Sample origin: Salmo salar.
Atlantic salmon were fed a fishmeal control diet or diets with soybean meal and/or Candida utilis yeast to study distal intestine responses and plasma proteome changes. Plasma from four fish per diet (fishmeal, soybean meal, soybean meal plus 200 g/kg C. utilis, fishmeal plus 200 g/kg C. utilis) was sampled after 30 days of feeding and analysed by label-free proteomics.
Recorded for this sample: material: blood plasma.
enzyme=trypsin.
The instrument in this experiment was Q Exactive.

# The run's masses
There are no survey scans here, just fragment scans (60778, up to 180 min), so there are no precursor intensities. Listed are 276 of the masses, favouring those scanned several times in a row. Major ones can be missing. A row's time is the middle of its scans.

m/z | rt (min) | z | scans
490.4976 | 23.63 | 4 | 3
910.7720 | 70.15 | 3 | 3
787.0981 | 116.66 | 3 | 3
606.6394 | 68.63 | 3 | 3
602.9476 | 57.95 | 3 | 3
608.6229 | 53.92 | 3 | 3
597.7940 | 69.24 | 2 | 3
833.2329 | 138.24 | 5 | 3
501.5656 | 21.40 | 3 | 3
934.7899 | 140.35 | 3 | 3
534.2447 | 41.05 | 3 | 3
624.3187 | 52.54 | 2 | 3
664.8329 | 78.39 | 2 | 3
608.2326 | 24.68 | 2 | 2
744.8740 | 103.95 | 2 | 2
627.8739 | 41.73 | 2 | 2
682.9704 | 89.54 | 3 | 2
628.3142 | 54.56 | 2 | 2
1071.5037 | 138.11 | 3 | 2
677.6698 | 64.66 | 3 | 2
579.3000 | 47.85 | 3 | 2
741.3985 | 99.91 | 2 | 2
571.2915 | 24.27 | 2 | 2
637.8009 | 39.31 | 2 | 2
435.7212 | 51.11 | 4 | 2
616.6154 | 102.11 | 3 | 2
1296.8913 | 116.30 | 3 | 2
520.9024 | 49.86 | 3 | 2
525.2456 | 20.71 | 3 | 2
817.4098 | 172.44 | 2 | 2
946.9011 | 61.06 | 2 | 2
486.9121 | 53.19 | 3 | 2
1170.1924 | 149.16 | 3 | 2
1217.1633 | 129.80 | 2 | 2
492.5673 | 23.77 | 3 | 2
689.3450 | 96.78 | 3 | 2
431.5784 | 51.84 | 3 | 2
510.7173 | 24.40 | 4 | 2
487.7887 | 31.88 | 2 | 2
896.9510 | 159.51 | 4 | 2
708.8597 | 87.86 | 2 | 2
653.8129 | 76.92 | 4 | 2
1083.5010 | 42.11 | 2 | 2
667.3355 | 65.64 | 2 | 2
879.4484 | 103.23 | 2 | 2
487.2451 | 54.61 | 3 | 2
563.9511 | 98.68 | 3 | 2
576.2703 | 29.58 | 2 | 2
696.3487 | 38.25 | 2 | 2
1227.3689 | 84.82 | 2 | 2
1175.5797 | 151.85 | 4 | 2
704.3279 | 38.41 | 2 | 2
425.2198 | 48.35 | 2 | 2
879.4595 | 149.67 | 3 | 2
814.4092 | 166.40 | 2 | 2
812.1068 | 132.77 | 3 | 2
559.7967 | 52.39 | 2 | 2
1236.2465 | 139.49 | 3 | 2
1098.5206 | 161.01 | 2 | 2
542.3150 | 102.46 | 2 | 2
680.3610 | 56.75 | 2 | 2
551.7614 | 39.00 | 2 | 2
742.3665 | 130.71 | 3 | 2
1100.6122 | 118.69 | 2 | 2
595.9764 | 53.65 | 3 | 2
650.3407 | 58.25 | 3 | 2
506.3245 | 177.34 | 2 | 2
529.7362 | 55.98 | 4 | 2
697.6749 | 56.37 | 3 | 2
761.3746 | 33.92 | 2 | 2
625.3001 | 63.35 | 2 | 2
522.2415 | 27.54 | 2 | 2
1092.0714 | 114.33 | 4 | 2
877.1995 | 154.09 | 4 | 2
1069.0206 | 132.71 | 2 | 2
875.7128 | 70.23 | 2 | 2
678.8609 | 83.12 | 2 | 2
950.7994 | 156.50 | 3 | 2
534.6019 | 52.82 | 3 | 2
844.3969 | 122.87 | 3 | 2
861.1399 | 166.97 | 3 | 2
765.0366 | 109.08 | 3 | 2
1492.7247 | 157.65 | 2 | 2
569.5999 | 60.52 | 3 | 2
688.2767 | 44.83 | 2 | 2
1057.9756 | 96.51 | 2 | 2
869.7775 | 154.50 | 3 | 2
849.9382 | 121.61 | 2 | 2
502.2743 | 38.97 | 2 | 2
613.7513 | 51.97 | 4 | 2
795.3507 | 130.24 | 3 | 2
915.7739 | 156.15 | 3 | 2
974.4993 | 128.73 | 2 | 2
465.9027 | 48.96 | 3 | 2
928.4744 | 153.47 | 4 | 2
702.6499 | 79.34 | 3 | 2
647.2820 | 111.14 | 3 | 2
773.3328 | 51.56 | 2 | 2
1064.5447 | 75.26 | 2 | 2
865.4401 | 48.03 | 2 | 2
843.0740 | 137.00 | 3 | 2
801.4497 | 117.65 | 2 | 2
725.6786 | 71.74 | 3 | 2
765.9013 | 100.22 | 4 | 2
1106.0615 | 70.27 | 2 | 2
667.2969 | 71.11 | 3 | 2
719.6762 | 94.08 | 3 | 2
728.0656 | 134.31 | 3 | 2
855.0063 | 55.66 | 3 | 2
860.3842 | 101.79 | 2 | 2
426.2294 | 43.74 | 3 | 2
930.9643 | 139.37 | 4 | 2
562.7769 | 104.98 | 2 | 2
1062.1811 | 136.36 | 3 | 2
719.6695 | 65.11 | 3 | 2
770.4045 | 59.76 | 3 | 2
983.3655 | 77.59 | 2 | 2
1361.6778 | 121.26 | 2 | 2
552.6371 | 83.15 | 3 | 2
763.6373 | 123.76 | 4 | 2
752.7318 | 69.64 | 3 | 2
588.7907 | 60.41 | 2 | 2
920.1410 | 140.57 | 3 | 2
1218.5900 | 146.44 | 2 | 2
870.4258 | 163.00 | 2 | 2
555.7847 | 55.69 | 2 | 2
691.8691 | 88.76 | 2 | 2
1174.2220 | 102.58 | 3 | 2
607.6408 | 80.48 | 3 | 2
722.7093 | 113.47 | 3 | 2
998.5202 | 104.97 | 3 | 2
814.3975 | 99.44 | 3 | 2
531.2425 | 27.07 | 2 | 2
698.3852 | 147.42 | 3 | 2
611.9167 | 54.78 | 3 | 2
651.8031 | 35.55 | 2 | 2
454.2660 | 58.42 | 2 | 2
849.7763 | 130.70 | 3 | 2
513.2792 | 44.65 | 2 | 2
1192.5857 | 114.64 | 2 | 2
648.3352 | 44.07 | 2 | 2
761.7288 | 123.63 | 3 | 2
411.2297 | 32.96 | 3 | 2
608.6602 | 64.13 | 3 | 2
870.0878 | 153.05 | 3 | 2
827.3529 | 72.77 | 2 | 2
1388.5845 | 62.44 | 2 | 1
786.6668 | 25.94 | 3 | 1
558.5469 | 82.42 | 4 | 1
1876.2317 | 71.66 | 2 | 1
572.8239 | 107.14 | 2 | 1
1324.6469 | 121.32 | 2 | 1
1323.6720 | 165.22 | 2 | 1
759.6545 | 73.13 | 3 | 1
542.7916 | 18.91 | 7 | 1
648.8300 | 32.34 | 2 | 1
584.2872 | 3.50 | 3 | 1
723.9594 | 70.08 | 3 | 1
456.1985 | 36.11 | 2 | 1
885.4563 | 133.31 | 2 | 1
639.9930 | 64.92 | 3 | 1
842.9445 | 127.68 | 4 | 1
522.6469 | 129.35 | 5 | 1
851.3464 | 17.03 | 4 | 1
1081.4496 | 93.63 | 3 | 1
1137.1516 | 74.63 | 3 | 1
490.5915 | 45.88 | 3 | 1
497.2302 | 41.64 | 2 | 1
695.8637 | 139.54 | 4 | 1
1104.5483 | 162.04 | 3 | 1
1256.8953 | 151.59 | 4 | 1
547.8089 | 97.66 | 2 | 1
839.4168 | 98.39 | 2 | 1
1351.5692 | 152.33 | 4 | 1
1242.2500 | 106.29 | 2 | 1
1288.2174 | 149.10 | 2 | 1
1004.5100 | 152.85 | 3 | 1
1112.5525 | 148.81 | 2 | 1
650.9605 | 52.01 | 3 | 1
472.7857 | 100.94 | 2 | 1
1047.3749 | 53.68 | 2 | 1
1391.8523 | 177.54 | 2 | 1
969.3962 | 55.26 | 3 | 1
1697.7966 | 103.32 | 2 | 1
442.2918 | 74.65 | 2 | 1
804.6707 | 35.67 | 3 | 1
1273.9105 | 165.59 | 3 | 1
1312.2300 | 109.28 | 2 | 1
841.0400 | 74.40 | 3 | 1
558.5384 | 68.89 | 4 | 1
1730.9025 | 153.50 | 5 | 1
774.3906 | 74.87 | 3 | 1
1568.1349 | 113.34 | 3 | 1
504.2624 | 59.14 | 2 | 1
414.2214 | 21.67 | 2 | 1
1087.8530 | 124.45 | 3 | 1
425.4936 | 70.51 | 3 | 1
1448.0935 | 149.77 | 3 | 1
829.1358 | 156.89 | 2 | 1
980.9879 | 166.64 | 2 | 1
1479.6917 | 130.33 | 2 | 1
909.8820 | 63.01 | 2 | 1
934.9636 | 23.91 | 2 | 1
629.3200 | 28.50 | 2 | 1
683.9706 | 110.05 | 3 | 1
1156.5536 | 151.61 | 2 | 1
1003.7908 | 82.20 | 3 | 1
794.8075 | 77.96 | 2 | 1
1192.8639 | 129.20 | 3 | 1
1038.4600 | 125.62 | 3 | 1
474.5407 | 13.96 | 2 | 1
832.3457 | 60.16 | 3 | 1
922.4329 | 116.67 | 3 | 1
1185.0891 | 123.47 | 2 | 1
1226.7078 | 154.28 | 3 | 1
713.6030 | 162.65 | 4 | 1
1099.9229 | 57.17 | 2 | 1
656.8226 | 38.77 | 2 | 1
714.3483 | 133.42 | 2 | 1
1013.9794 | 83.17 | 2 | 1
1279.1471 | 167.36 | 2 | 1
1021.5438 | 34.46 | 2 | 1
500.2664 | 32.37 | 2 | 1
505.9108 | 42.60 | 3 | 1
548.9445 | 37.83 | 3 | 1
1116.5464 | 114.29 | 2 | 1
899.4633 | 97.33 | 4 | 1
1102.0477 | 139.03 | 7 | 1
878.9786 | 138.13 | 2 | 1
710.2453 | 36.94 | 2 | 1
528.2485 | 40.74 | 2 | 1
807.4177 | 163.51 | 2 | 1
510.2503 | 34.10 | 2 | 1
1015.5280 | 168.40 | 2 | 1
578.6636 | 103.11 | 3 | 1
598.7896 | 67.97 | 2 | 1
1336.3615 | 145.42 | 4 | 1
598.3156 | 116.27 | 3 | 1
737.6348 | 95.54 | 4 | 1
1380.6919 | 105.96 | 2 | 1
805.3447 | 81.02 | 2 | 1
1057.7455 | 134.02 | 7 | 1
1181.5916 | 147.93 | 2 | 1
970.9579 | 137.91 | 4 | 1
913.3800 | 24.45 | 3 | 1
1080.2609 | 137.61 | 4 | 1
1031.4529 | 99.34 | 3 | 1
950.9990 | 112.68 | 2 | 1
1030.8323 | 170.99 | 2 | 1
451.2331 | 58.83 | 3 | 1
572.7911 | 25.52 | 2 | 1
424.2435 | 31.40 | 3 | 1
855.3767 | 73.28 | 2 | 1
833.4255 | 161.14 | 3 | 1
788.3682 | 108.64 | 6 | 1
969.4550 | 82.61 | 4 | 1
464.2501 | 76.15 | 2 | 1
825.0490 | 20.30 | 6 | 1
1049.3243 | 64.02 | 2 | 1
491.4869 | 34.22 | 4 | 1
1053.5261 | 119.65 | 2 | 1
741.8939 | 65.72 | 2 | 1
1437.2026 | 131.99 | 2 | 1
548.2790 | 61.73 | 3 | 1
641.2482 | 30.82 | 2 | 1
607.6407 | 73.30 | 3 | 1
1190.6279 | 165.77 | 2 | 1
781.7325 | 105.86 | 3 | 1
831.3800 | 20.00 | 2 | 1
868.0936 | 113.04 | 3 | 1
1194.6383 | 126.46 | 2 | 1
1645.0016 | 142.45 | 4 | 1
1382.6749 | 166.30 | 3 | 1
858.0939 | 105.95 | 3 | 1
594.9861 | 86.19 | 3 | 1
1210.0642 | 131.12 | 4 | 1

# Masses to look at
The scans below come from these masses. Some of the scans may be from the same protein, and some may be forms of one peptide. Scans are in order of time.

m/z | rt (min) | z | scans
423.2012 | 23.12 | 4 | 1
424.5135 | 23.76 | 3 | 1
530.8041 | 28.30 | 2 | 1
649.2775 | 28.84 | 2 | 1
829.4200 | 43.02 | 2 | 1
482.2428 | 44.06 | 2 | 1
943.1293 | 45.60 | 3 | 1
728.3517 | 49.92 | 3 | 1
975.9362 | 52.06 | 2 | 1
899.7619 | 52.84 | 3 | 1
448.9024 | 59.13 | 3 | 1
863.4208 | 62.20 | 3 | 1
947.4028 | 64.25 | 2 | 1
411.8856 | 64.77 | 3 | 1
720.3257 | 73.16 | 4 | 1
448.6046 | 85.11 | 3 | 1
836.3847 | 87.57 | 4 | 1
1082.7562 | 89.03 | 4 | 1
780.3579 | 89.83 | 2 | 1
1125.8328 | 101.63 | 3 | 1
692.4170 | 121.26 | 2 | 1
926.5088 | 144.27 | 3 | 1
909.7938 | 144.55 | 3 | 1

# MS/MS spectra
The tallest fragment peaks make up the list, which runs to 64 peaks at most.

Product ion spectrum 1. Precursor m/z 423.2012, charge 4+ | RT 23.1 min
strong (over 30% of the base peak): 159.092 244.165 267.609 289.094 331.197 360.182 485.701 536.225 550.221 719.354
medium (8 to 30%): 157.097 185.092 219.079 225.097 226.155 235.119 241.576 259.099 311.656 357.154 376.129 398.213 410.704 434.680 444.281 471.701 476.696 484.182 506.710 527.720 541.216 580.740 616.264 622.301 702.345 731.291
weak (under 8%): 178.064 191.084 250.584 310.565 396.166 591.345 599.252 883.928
Marked peaks: 244.17 = y2 +PK | 331.20 = y3 +S | 444.28 = y4 +I | 591.35 = y5 +F | 484.18 = b5 | 485.70 = b9^2 | 550.22 = b10^2 +E | 226.16 = y2-H2O | 157.10 = y3-H2O^2 | 476.70 = b9-H2O^2 | 541.22 = b10-H2O^2 | 185.09 = SP internal | 225.10 = SH internal
Putative peptide: SGSHDSRDQEFISPK, strong, 90%

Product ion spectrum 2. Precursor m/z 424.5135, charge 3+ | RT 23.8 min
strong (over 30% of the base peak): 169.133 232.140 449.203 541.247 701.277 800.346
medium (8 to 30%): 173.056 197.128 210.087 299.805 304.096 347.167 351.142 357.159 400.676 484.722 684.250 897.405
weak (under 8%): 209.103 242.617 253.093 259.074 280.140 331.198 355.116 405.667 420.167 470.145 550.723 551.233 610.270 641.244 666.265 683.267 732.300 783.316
Marked peaks: 232.14 = y2 +GR | 347.17 = y3 +D | 242.62 = y4^2 +H | 541.25 = y5 +G | 701.28 = y6 +C(+57.02) | 351.14 = y6^2 | 800.35 = y7 +V | 400.68 = y7^2 | 897.41 = y8 +P | 449.20 = y8^2 | 484.72 = y9^2 +A | 173.06 = b2 +DG | 304.10 = b3 +M | 683.27 = y6-H2O | 684.25 = y6-NH3 | 783.32 = y7-NH3 | 169.13 = PV-CO internal | 197.13 = PV internal | 253.09 = HD internal | 355.12 = C(+57.02)GH internal | 357.16 = PVC(+57.02) internal | 470.15 = C(+57.02)GHD internal | 666.27 = PVC(+57.02)GHD internal
Putative peptide: DGMAPVC(+57.02)GHDGR, very strong, 99%

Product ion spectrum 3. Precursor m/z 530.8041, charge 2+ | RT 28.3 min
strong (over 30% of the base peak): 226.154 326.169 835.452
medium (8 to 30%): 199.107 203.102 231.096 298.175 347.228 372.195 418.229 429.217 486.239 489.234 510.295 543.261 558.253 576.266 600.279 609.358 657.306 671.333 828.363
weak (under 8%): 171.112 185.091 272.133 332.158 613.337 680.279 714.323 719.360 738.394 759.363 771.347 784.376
Marked peaks: 347.23 = y3 +SIK | 510.30 = y4 +Y | 609.36 = y5 +V | 738.39 = y6 +E | 835.45 = y7 +P | 418.23 = y7^2 | 226.15 = b2 +PK | 784.38 = b7-NH3 | 326.17 = PEV internal | 489.23 = PEVY internal | 576.27 = PEVYS internal
Putative peptide: PKPEVYSIK, very strong, 99%

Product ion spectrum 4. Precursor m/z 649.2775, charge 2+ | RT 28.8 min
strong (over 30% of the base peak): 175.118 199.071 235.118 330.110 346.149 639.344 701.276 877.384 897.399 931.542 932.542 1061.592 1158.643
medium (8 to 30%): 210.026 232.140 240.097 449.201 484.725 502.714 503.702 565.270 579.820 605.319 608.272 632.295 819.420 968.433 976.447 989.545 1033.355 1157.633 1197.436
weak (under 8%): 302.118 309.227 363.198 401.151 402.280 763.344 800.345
Against scan 2, this peptide measures about 26.02 Da heavier. Shared peaks include that scan's y2, y6, y7, y8, y8^2 and y9^2. Shifted by that mass: that scan's b2 to 199.07, b3 to 330.11.
Marked peaks: 175.12 = y1 +R | 232.14 = y2 +G | 701.28 = y6 | 800.35 = y7 +V | 897.40 = y8 +P | 449.20 = y8^2 | 968.43 = y9 +A | 484.73 = y9^2 | 199.07 = b2 +(+26.02)-DG | 330.11 = b3 +M | 401.15 = b4 +A | 302.12 = a3
Putative peptide: (+26.02)-DGMAPVC(+57.02)GHDGR, weak, 60%

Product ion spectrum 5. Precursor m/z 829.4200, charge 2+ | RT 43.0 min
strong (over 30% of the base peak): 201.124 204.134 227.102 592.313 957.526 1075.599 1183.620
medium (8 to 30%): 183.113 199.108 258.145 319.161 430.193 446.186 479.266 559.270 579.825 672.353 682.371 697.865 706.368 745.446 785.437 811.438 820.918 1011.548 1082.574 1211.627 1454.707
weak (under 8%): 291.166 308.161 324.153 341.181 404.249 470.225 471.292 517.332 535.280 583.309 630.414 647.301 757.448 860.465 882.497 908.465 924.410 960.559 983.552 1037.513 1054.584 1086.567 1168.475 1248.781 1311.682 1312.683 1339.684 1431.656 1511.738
Marked peaks: 204.13 = y2 +GK | 319.16 = y3 +D | 647.30 = y6 +AEQ | 1431.66 = y13 | 882.50 = b8 | 1011.55 = b9 +E | 1082.57 = b10 +A | 1211.63 = b11 +E | 1339.68 = b12 +Q | 1454.71 = b13 +D | 1511.74 = b14 +G | 430.19 = y4-NH3 | 983.55 = a9 | 1054.58 = a10 | 1311.68 = a12 | 820.92 = prec-NH3^2 | 1312.68 = a12 M+1
Putative peptide: LLIGREEAEAEQDGK, very strong, 99%

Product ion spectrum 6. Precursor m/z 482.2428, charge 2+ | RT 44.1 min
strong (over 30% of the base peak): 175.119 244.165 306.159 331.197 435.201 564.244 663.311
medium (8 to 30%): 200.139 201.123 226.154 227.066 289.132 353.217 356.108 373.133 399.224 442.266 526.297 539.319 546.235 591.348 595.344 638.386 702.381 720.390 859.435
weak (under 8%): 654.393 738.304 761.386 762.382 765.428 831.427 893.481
Against scan 1, this peptide measures about 726.30 Da lighter. Shared peaks include scan 1's y2, y3 and y5.
Marked peaks: 244.17 = y2 +PK | 331.20 = y3 +S | 591.35 = y5 +FI | 720.39 = y6 +E | 373.13 = b3 +DQE | 226.15 = y2-H2O | 702.38 = y6-H2O | 831.43 = y7-NH3 | 227.07 = b2-NH3 | 356.11 = b3-NH3
Putative peptide: DQEFISPK, strong, 95%

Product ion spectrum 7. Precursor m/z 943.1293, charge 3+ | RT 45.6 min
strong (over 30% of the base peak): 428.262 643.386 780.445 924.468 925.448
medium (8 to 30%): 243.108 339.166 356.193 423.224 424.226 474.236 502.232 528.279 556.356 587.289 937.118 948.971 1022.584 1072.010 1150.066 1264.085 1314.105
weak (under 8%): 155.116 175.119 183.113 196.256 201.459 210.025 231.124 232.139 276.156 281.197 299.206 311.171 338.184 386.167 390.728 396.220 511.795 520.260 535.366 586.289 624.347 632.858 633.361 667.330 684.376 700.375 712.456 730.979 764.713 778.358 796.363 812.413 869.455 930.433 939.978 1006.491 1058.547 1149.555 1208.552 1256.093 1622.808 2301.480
Marked peaks: 175.12 = y1 +R | 232.14 = y2 +G | 428.26 = y4 +PV | 556.36 = y5 +K | 643.39 = y6 +S | 780.45 = y7 +H | 390.73 = y7^2 | 1022.58 = y9 +NK | 511.80 = y9^2 | 632.86 = y11^2 +EI | 1622.81 = y15 | 1149.56 = y21^2 | 1264.09 = y23^2 +ND | 299.21 = b3 +KAV | 528.28 = b5 +ND | 930.43 = b9 | 624.35 = y11-NH3^2 | 183.11 = b2-NH3 | 281.20 = b3-H2O | 396.22 = b4-NH3 | 386.17 = VNDG internal | 633.36 = y11^2 M+1 | 1150.07 = y21^2 M+1
Putative peptide: KAVNDGVMDC(+57.02)LGGEDEINKHSKPVGR as its M+2 isotope, very strong, 99%

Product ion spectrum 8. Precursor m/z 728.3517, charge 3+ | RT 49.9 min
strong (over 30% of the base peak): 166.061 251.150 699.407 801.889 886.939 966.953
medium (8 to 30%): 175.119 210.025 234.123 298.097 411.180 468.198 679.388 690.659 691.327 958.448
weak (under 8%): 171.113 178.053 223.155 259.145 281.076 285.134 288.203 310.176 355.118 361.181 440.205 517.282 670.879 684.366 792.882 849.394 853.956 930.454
Marked peaks: 175.12 = y1 +R | 361.18 = y3 +GE | 517.28 = y4 +R | 259.15 = y4^2 | 801.89 = y14^2 | 886.94 = y16^2 +GI | 966.95 = y17^2 +C(+57.02) | 690.66 = y18^3 +H | 251.15 = b2 +IH | 411.18 = b3 +C(+57.02) | 468.20 = b4 +G | 792.88 = y14-H2O^2 | 958.45 = y17-NH3^2 | 223.16 = a2 | 440.21 = a4 | 171.11 = GI internal | 298.10 = HC(+57.02) internal | 355.12 = HC(+57.02)G internal
Putative peptide: IHC(+57.02)GIPNTTVLEESDRGER, strong, 90%

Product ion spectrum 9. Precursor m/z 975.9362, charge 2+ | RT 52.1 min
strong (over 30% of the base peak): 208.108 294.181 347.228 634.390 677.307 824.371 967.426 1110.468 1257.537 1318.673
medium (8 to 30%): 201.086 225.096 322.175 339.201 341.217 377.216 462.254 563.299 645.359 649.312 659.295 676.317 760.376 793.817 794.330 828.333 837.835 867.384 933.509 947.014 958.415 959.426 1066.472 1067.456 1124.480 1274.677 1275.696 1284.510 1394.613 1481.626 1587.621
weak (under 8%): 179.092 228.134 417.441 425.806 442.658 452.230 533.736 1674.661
Marked peaks: 347.23 = y3 +SIK | 462.25 = y4 +D | 563.30 = y5 +T | 867.38 = y8 +GC(+57.02)S | 1110.47 = y11 +GGE | 1257.54 = y12 +F | 1481.63 = y14 +SH | 339.20 = b3 +QPI | 208.11 = b2-H2O | 322.18 = b3-NH3 | 452.23 = b4-H2O | 676.32 = b6-H2O | 677.31 = b6-NH3 | 824.37 = b7-NH3 | 1066.47 = b10-H2O | 1067.46 = b10-NH3 | 533.74 = b10-H2O^2 | 1124.48 = b11-NH3 | 1284.51 = b12-NH3 | 1587.62 = b15-NH3 | 793.82 = b15-H2O^2 | 967.43 = prec-NH3^2 | 225.10 = SH internal
Putative peptide: QPIMSHFGGEGC(+57.02)STDSIK, very strong, 99%

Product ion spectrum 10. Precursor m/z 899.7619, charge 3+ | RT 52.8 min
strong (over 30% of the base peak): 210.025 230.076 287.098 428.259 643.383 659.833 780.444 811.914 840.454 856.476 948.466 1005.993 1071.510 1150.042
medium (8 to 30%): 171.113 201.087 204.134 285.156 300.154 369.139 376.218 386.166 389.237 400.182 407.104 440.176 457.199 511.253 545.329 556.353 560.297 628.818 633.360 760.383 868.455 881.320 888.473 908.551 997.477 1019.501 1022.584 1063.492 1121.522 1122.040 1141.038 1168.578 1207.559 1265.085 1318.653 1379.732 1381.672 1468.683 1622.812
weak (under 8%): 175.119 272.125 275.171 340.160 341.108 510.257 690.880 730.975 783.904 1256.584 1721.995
Marked peaks: 175.12 = y1 +R | 428.26 = y4 +PVG | 556.35 = y5 +K | 643.38 = y6 +S | 780.44 = y7 +H | 908.55 = y8 +K | 1022.58 = y9 +N | 1379.73 = y12 +DEI | 1622.81 = y15 +GGE | 811.91 = y15^2 | 868.46 = y16^2 +L | 948.47 = y17^2 +C(+57.02) | 1005.99 = y18^2 +D | 1071.51 = y19^2 +M | 171.11 = b2 +AV | 285.16 = b3 +N | 400.18 = b4 +D | 457.20 = b5 +G | 997.48 = y18-NH3^2 | 1141.04 = y21-NH3^2 | 440.18 = b5-NH3 | 230.08 = ND internal | 272.13 = DGV internal | 287.10 = NDG internal | 386.17 = VNDG internal | 407.10 = MDC(+57.02) internal
Putative peptide: AVNDGVMDC(+57.02)LGGEDEINKHSKPVGR, very strong, 99%

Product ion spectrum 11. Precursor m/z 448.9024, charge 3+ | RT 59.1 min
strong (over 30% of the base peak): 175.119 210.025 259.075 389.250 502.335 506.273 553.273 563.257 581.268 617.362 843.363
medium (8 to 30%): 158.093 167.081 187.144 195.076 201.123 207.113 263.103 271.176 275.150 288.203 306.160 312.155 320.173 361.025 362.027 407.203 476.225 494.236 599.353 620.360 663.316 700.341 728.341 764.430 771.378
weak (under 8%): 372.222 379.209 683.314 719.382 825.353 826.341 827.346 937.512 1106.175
Marked peaks: 175.12 = y1 +R | 288.20 = y2 +I | 389.25 = y3 +T | 502.34 = y4 +L | 617.36 = y5 +D | 764.43 = y6 +F | 320.17 = b2 +RY | 407.20 = b3 +S | 494.24 = b4 +S | 581.27 = b5 +S | 728.34 = b6 +F | 843.36 = b7 +D | 158.09 = y1-NH3 | 271.18 = y2-NH3 | 372.22 = y3-NH3 | 599.35 = y5-H2O | 476.23 = b4-H2O | 563.26 = b5-H2O | 825.35 = b7-H2O | 826.34 = b7-NH3 | 379.21 = a3 | 553.27 = a5 | 700.34 = a6 | 263.10 = FD internal | 827.35 = b7-NH3 M+1
Putative peptide: RYSSSFDLTIR, very strong, 99%

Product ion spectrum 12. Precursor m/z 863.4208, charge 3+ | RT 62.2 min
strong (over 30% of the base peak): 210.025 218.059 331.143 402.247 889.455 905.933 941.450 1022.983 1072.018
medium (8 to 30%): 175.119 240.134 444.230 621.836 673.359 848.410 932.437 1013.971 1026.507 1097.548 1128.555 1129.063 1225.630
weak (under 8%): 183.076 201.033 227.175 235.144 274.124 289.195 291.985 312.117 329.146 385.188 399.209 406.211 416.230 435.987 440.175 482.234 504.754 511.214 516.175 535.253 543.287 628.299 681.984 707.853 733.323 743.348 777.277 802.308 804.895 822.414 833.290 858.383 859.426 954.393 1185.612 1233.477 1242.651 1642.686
Marked peaks: 175.12 = y1 +R | 402.25 = y3 +QV | 673.36 = y6 +VGD | 859.43 = y8 +GE | 1242.65 = y11 +NLR | 621.84 = y11^2 | 707.85 = y13^2 +GD | 804.90 = y15^2 +GH | 848.41 = y16^2 +S | 905.93 = y17^2 +N(+0.98) | 941.45 = y18^2 +A | 1022.98 = y19^2 +Y | 1129.06 = y21^2 +LV | 1185.61 = y22^2 +L | 218.06 = b2 +GC(+57.02) | 331.14 = b3 +L | 444.23 = b4 +L | 543.29 = b5 +V | 1225.63 = y11-NH3 | 932.44 = y18-H2O^2 | 1013.97 = y19-H2O^2 | 416.23 = a4 | 227.18 = LL internal | 274.12 = C(+57.02)L internal
Putative peptide: GC(+57.02)LLVYAN(+0.98)SGHGDNLRGEVGDQVR as its M+1 isotope, strong, 90%

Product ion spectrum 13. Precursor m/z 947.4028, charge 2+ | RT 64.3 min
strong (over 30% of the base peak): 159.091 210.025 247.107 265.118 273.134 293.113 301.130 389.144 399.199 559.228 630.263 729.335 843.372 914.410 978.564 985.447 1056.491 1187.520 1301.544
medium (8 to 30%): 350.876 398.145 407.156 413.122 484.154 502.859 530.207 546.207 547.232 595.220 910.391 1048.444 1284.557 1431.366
Marked peaks: 399.20 = y3 +HDK | 559.23 = y4 +C(+57.02) | 630.26 = y5 +A | 729.34 = y6 +V | 843.37 = y7 +N | 914.41 = y8 +A | 985.45 = y9 +A | 1056.49 = y10 +A | 1187.52 = y11 +M | 293.11 = b2 +EY | 407.16 = b3 +N | 1284.56 = y12-NH3 | 389.14 = b3-H2O | 265.12 = a2 | 273.13 = NW-CO internal | 301.13 = NW internal | 413.12 = C(+57.02)HD internal | 159.09 = imm. W
Putative peptide: EYNWNMAAANVAC(+57.02)HDK, very strong, 99%

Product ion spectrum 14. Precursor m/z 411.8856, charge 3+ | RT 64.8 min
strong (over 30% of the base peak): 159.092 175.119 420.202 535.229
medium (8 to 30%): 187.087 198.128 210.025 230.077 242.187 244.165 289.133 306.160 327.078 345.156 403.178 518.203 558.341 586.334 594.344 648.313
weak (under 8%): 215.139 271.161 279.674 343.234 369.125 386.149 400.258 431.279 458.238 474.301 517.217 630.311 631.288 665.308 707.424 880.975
Marked peaks: 175.12 = y1 +R | 306.16 = y2 +M | 420.20 = y3 +N | 535.23 = y4 +D | 648.31 = y5 +L | 242.19 = b2 +KL | 343.23 = b3 +T | 400.26 = b4 +G | 586.33 = b5 +W | 289.13 = y2-NH3 | 403.18 = y3-NH3 | 517.22 = y4-H2O | 518.20 = y4-NH3 | 631.29 = y5-NH3 | 558.34 = a5 | 215.14 = LT internal | 230.08 = DN internal | 345.16 = TGW internal | 458.24 = LTGW internal | 159.09 = imm. W
Putative peptide: KLTGWLDNMR, very strong, 99%

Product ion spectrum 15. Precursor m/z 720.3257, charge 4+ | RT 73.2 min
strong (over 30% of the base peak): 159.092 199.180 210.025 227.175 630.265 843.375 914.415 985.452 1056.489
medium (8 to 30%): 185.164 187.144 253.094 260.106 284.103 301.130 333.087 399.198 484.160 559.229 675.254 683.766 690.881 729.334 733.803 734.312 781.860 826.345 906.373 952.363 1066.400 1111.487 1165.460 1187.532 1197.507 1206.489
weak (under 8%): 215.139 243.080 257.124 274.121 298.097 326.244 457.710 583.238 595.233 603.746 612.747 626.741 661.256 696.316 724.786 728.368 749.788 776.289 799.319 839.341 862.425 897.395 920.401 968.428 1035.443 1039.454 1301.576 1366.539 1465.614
Relative to scan 13, the neutral mass is about 984.48 Da heavier. The peaks in common include that scan's y4, y5, y6, y7, y8, y9, y10 and y11.
Marked peaks: 399.20 = y3 +HDK | 559.23 = y4 +C(+57.02) | 630.27 = y5 +A | 729.33 = y6 +V | 843.38 = y7 +N | 914.42 = y8 +A | 457.71 = y8^2 | 985.45 = y9 +A | 1056.49 = y10 +A | 1187.53 = y11 +M | 1301.58 = y12 +N | 227.18 = b2 +LL | 326.24 = b3 +V | 696.32 = b13^2 | 826.35 = y7-NH3 | 897.40 = y8-NH3 | 968.43 = y9-NH3 | 1039.45 = y10-NH3 | 199.18 = a2 | 253.09 = HD internal | 257.12 = AAN internal | 260.11 = VC(+57.02) internal | 274.12 = MAA internal | 298.10 = C(+57.02)H internal | 301.13 = NW internal | 333.09 = C(+57.02)GD internal | 484.16 = AC(+57.02)HD internal | 159.09 = imm. W
Putative peptide: LLVC(+57.02)GDGGGREYNWNMAAANVAC(+57.02)HDK, very strong, 99%

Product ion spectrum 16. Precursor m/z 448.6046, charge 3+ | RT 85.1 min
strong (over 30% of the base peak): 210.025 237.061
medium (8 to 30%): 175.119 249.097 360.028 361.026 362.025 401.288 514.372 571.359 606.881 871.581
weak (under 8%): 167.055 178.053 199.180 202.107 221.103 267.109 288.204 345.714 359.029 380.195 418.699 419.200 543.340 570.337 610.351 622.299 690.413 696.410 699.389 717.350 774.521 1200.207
Marked peaks: 175.12 = y1 +R | 288.20 = y2 +I | 401.29 = y3 +L | 514.37 = y4 +L | 774.52 = y6 +FL | 871.58 = y7 +P | 571.36 = y9^2 +NR | 606.88 = y10^2 +A | 717.35 = b6
Putative peptide: MANRPFLLLIR, very strong, 99%

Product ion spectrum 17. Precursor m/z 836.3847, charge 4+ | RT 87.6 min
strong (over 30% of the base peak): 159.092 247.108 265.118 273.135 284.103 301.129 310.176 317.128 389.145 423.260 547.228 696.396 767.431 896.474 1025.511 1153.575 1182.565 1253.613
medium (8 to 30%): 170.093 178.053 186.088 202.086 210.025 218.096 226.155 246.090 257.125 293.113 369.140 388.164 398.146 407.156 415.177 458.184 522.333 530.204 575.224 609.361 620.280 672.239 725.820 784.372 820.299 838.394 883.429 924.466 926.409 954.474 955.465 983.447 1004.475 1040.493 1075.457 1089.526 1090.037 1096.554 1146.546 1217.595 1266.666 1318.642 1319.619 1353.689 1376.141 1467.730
Marked peaks: 310.18 = y2 +YK | 423.26 = y3 +L | 522.33 = y4 +V | 609.36 = y5 +S | 696.40 = y6 +S | 767.43 = y7 +A | 896.47 = y8 +E | 1025.51 = y9 +E | 1096.55 = y10 +A | 1153.58 = y11 +G | 1266.67 = y12 +L | 1353.69 = y13 +S | 1467.73 = y14 +N | 924.47 = y17^2 +HDK | 1004.48 = y18^2 +C(+57.02) | 1089.53 = y20^2 +VA | 1146.55 = y21^2 +N | 1217.60 = y23^2 +AA | 1318.64 = y25^2 +MA | 293.11 = b2 +EY | 407.16 = b3 +N | 389.15 = b3-H2O | 575.22 = b4-H2O | 820.30 = b6-H2O | 265.12 = a2 | 186.09 = AN internal | 218.10 = NM-CO internal | 246.09 = NM internal | 257.13 = AAN internal | 273.14 = NW-CO internal | 301.13 = NW internal | 317.13 = NMA internal | 388.16 = NMAA internal | 159.09 = imm. W | 1090.04 = y20^2 M+1
Putative peptide: EYNWNMAAANVAC(+57.02)HDKNSLGAEEASSVLYK, very strong, 99%

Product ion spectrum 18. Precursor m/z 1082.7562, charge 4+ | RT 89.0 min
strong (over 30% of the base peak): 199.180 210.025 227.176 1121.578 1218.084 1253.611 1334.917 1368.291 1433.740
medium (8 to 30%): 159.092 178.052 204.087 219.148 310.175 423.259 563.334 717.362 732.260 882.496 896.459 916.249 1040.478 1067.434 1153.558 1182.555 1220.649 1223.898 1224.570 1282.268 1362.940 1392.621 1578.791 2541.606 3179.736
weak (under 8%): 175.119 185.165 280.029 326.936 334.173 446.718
Compared with scan 17, the neutral mass is about 985.49 Da heavier. Shared peaks include that scan's y2, y3, y8 and y11.
Marked peaks: 310.18 = y2 +YK | 423.26 = y3 +L | 896.46 = y8 | 1153.56 = y11 +GAE | 1040.48 = y19^2 | 1182.56 = y22^2 +ANV | 1218.08 = y23^2 +A | 1253.61 = y24^2 +A | 1334.92 = y37^3 | 227.18 = b2 +LL | 1578.79 = y15-H2O | 199.18 = a2 | 159.09 = imm. W
Putative peptide: LLVC(+57.02)GDGGGREYNWNMAAANVAC(+57.02)HDKN(+0.98)SLGAEEASSVLYK, moderate, 70%; or LLVC(+57.02)GDGGGREYNWNMAAAN(+0.98)VAC(+57.02)HDKNSLGAEEASSVLYK, very weak, 5%
The peaks do not settle the modification site.

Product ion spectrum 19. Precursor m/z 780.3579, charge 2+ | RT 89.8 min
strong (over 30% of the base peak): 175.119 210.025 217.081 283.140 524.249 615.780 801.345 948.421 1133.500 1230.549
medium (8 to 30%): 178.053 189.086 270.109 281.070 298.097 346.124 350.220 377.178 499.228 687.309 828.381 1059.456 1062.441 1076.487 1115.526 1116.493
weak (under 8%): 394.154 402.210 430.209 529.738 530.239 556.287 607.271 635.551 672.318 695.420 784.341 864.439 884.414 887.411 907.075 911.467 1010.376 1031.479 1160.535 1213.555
Marked peaks: 175.12 = y1 +R | 377.18 = y3 +SD | 524.25 = y4 +F | 687.31 = y5 +Y | 801.35 = y6 +N | 948.42 = y7 +F | 1076.49 = y8 +Q | 1133.50 = y9 +G | 1230.55 = y10 +P | 615.78 = y10^2 | 672.32 = y11^2 +L | 217.08 = b2 +TD | 1059.46 = y8-NH3 | 529.74 = y8-H2O^2 | 607.27 = y10-NH3^2 | 189.09 = a2 | 283.14 = PGQ internal | 430.21 = PGQF internal | 530.24 = y8-H2O^2 M+1
Putative peptide: TDLPGQFNYFSDR, very strong, 99%

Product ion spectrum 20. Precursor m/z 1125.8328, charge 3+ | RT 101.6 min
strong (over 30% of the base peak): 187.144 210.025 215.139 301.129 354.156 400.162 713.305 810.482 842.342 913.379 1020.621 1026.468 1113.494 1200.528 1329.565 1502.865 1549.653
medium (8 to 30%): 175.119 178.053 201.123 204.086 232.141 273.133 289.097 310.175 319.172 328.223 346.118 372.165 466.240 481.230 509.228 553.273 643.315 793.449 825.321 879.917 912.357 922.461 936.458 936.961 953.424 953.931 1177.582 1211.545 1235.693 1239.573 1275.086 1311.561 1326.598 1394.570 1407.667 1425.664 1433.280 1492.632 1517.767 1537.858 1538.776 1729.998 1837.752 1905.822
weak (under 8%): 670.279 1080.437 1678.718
Marked peaks: 175.12 = y1 +R | 232.14 = y2 +G | 319.17 = y3 +S | 466.24 = y4 +F | 553.27 = y5 +S | 713.31 = y6 +C(+57.02) | 842.34 = y7 +E | 913.38 = y8 +A | 1026.47 = y9 +L | 1113.49 = y10 +S | 1200.53 = y11 +S | 1329.57 = y12 +E | 1492.63 = y13 +Y | 1549.65 = y14 +G | 1837.75 = y16 +C(+57.02)Q | 215.14 = b2 +TI | 328.22 = b3 +L | 1239.57 = b11 | 1326.60 = b12 +S | 1425.66 = b13 +V | 825.32 = y7-NH3 | 1311.56 = y12-H2O | 1407.67 = b13-H2O | 187.14 = a2 | 201.12 = LS internal | 289.10 = C(+57.02)Q internal | 346.12 = C(+57.02)QG internal
Putative peptide: TILSPDTDHC(+57.02)VSVLC(+57.02)QGYESSLAEC(+57.02)SFSGR, very strong, 99%

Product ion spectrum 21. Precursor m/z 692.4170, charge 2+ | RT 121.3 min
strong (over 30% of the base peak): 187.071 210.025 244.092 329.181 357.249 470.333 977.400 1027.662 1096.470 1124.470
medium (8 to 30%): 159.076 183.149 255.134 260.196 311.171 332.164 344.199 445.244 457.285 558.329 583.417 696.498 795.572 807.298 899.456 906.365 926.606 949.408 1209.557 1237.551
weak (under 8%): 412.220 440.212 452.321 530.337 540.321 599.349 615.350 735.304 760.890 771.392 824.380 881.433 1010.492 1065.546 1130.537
Marked peaks: 260.20 = y2 +LK | 357.25 = y3 +P | 470.33 = y4 +L | 583.42 = y5 +I | 696.50 = y6 +L | 795.57 = y7 +V | 926.61 = y8 +M | 1027.66 = y9 +T | 187.07 = b2 +GE | 244.09 = b3 +G | 452.32 = y4-H2O | 440.21 = b5-H2O | 159.08 = a2 | 332.16 = TMV internal | 344.20 = MVL internal | 457.29 = MVLI internal
Putative peptide: GEGITMVLILPLK, very strong, 99%

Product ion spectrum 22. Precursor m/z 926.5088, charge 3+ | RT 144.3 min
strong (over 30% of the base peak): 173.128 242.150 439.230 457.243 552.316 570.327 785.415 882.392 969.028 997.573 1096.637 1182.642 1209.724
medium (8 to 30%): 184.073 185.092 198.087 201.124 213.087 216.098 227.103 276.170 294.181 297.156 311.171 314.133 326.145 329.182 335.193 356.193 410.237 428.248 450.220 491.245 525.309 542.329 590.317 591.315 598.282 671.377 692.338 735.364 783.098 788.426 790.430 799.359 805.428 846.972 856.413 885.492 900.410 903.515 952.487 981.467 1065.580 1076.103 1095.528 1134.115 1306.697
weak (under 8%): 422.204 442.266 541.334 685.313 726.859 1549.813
Marked peaks: 294.18 = y2 +FK | 671.38 = y5 +TIY | 785.42 = y6 +N | 997.57 = y8 +LV | 1096.64 = y9 +V | 1209.72 = y10 +L | 242.15 = b2 +IQ | 356.19 = b3 +N | 457.24 = b4 +T | 570.33 = b5 +L | 276.17 = y2-H2O | 439.23 = b4-H2O | 552.32 = b5-H2O | 542.33 = a5 | 311.17 = NTL-H2O internal | 329.18 = NTL internal | 428.25 = NTVL internal | 598.28 = PEGSLN internal
Putative peptide: IQNTLPEGSLNSNTVLVLVNTIYFK, strong, 90%

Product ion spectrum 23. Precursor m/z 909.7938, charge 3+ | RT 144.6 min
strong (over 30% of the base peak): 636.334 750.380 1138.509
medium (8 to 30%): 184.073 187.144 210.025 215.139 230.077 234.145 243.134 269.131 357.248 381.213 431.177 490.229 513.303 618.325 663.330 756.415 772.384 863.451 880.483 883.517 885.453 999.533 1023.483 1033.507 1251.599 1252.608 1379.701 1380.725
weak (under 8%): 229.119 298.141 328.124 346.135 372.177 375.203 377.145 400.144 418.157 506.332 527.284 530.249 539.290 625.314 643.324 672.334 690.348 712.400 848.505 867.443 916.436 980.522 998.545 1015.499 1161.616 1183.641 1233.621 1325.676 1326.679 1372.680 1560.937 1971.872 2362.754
Marked peaks: none made
Putative peptide: not identified

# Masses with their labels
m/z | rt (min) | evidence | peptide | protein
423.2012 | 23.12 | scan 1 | SGSHDSRDQEFISPK | cfi
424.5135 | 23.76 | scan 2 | DGMAPVC(+57.02)GHDGR | cfi
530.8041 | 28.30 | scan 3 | PKPEVYSIK | cfi
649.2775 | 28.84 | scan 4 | (+26.02)-DGMAPVC(+57.02)GHDGR (uncertain) | cfi, if the peptide is right
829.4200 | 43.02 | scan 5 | LLIGREEAEAEQDGK | NAD(P)(+)--arginine ADP-ribosyltransferase (A0A1S3RFN6)
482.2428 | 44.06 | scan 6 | DQEFISPK | cfi
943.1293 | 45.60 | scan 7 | KAVNDGVMDC(+57.02)LGGEDEINKHSKPVGR as its M+2 isotope | cfi
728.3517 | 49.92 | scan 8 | IHC(+57.02)GIPNTTVLEESDRGER | cfi
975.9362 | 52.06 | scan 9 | QPIMSHFGGEGC(+57.02)STDSIK | cfi
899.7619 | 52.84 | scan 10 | AVNDGVMDC(+57.02)LGGEDEINKHSKPVGR | cfi
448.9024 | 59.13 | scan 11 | RYSSSFDLTIR | NAD(P)(+)--arginine ADP-ribosyltransferase (A0A1S3RFN6)
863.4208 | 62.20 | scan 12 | GC(+57.02)LLVYAN(+0.98)SGHGDNLRGEVGDQVR as its M+1 isotope | NAD(P)(+)--arginine ADP-ribosyltransferase (A0A1S3RFN6)
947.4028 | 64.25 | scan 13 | EYNWNMAAANVAC(+57.02)HDK | cfi
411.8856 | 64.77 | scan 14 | KLTGWLDNMR | Antithrombin-III (A0A1S3T4H3)
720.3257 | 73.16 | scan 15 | LLVC(+57.02)GDGGGREYNWNMAAANVAC(+57.02)HDK | cfi
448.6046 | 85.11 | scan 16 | MANRPFLLLIR | Antithrombin-III (A0A1S3T4H3)
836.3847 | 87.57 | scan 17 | EYNWNMAAANVAC(+57.02)HDKNSLGAEEASSVLYK | cfi
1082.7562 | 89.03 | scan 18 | LLVC(+57.02)GDGGGREYNWNMAAANVAC(+57.02)HDKN(+0.98)SLGAEEASSVLYK (uncertain) | cfi, if the peptide is right
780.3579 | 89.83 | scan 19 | TDLPGQFNYFSDR | lcn15
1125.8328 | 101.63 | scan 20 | TILSPDTDHC(+57.02)VSVLC(+57.02)QGYESSLAEC(+57.02)SFSGR | cfi
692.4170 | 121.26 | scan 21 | GEGITMVLILPLK | Antithrombin-III (A0A1S3T4H3)
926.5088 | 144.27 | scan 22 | IQNTLPEGSLNSNTVLVLVNTIYFK | Antithrombin-III (A0A1S3T4H3)
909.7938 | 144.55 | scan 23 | unknown | -

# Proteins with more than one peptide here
- Scans 1, 2, 3, 6, 7, 8, 9, 10, 13, 15, 17 and 20: 12 peptides of LOW QUALITY PROTEIN: complement factor I (cfi, A0ABM3EF61). These scans cover residues 147-158, 175-192, 221-290, 365-405, 419-437 and 489-497 of its 687 residues. Scans 4 and 18 may belong here too.
- Scans 5, 11 and 12: 3 peptides of NAD(P)(+)--arginine ADP-ribosyltransferase (LOC106602776, A0A1S3RFN6). These scans cover residues 143-181 and 192-202 of its 272 residues.
- Scans 14, 16, 21 and 22: 4 peptides of Antithrombin-III (LOC106613587, A0A1S3T4H3). These scans cover residues 217-241, 296-308, 323-332 and 423-433 of its 452 residues.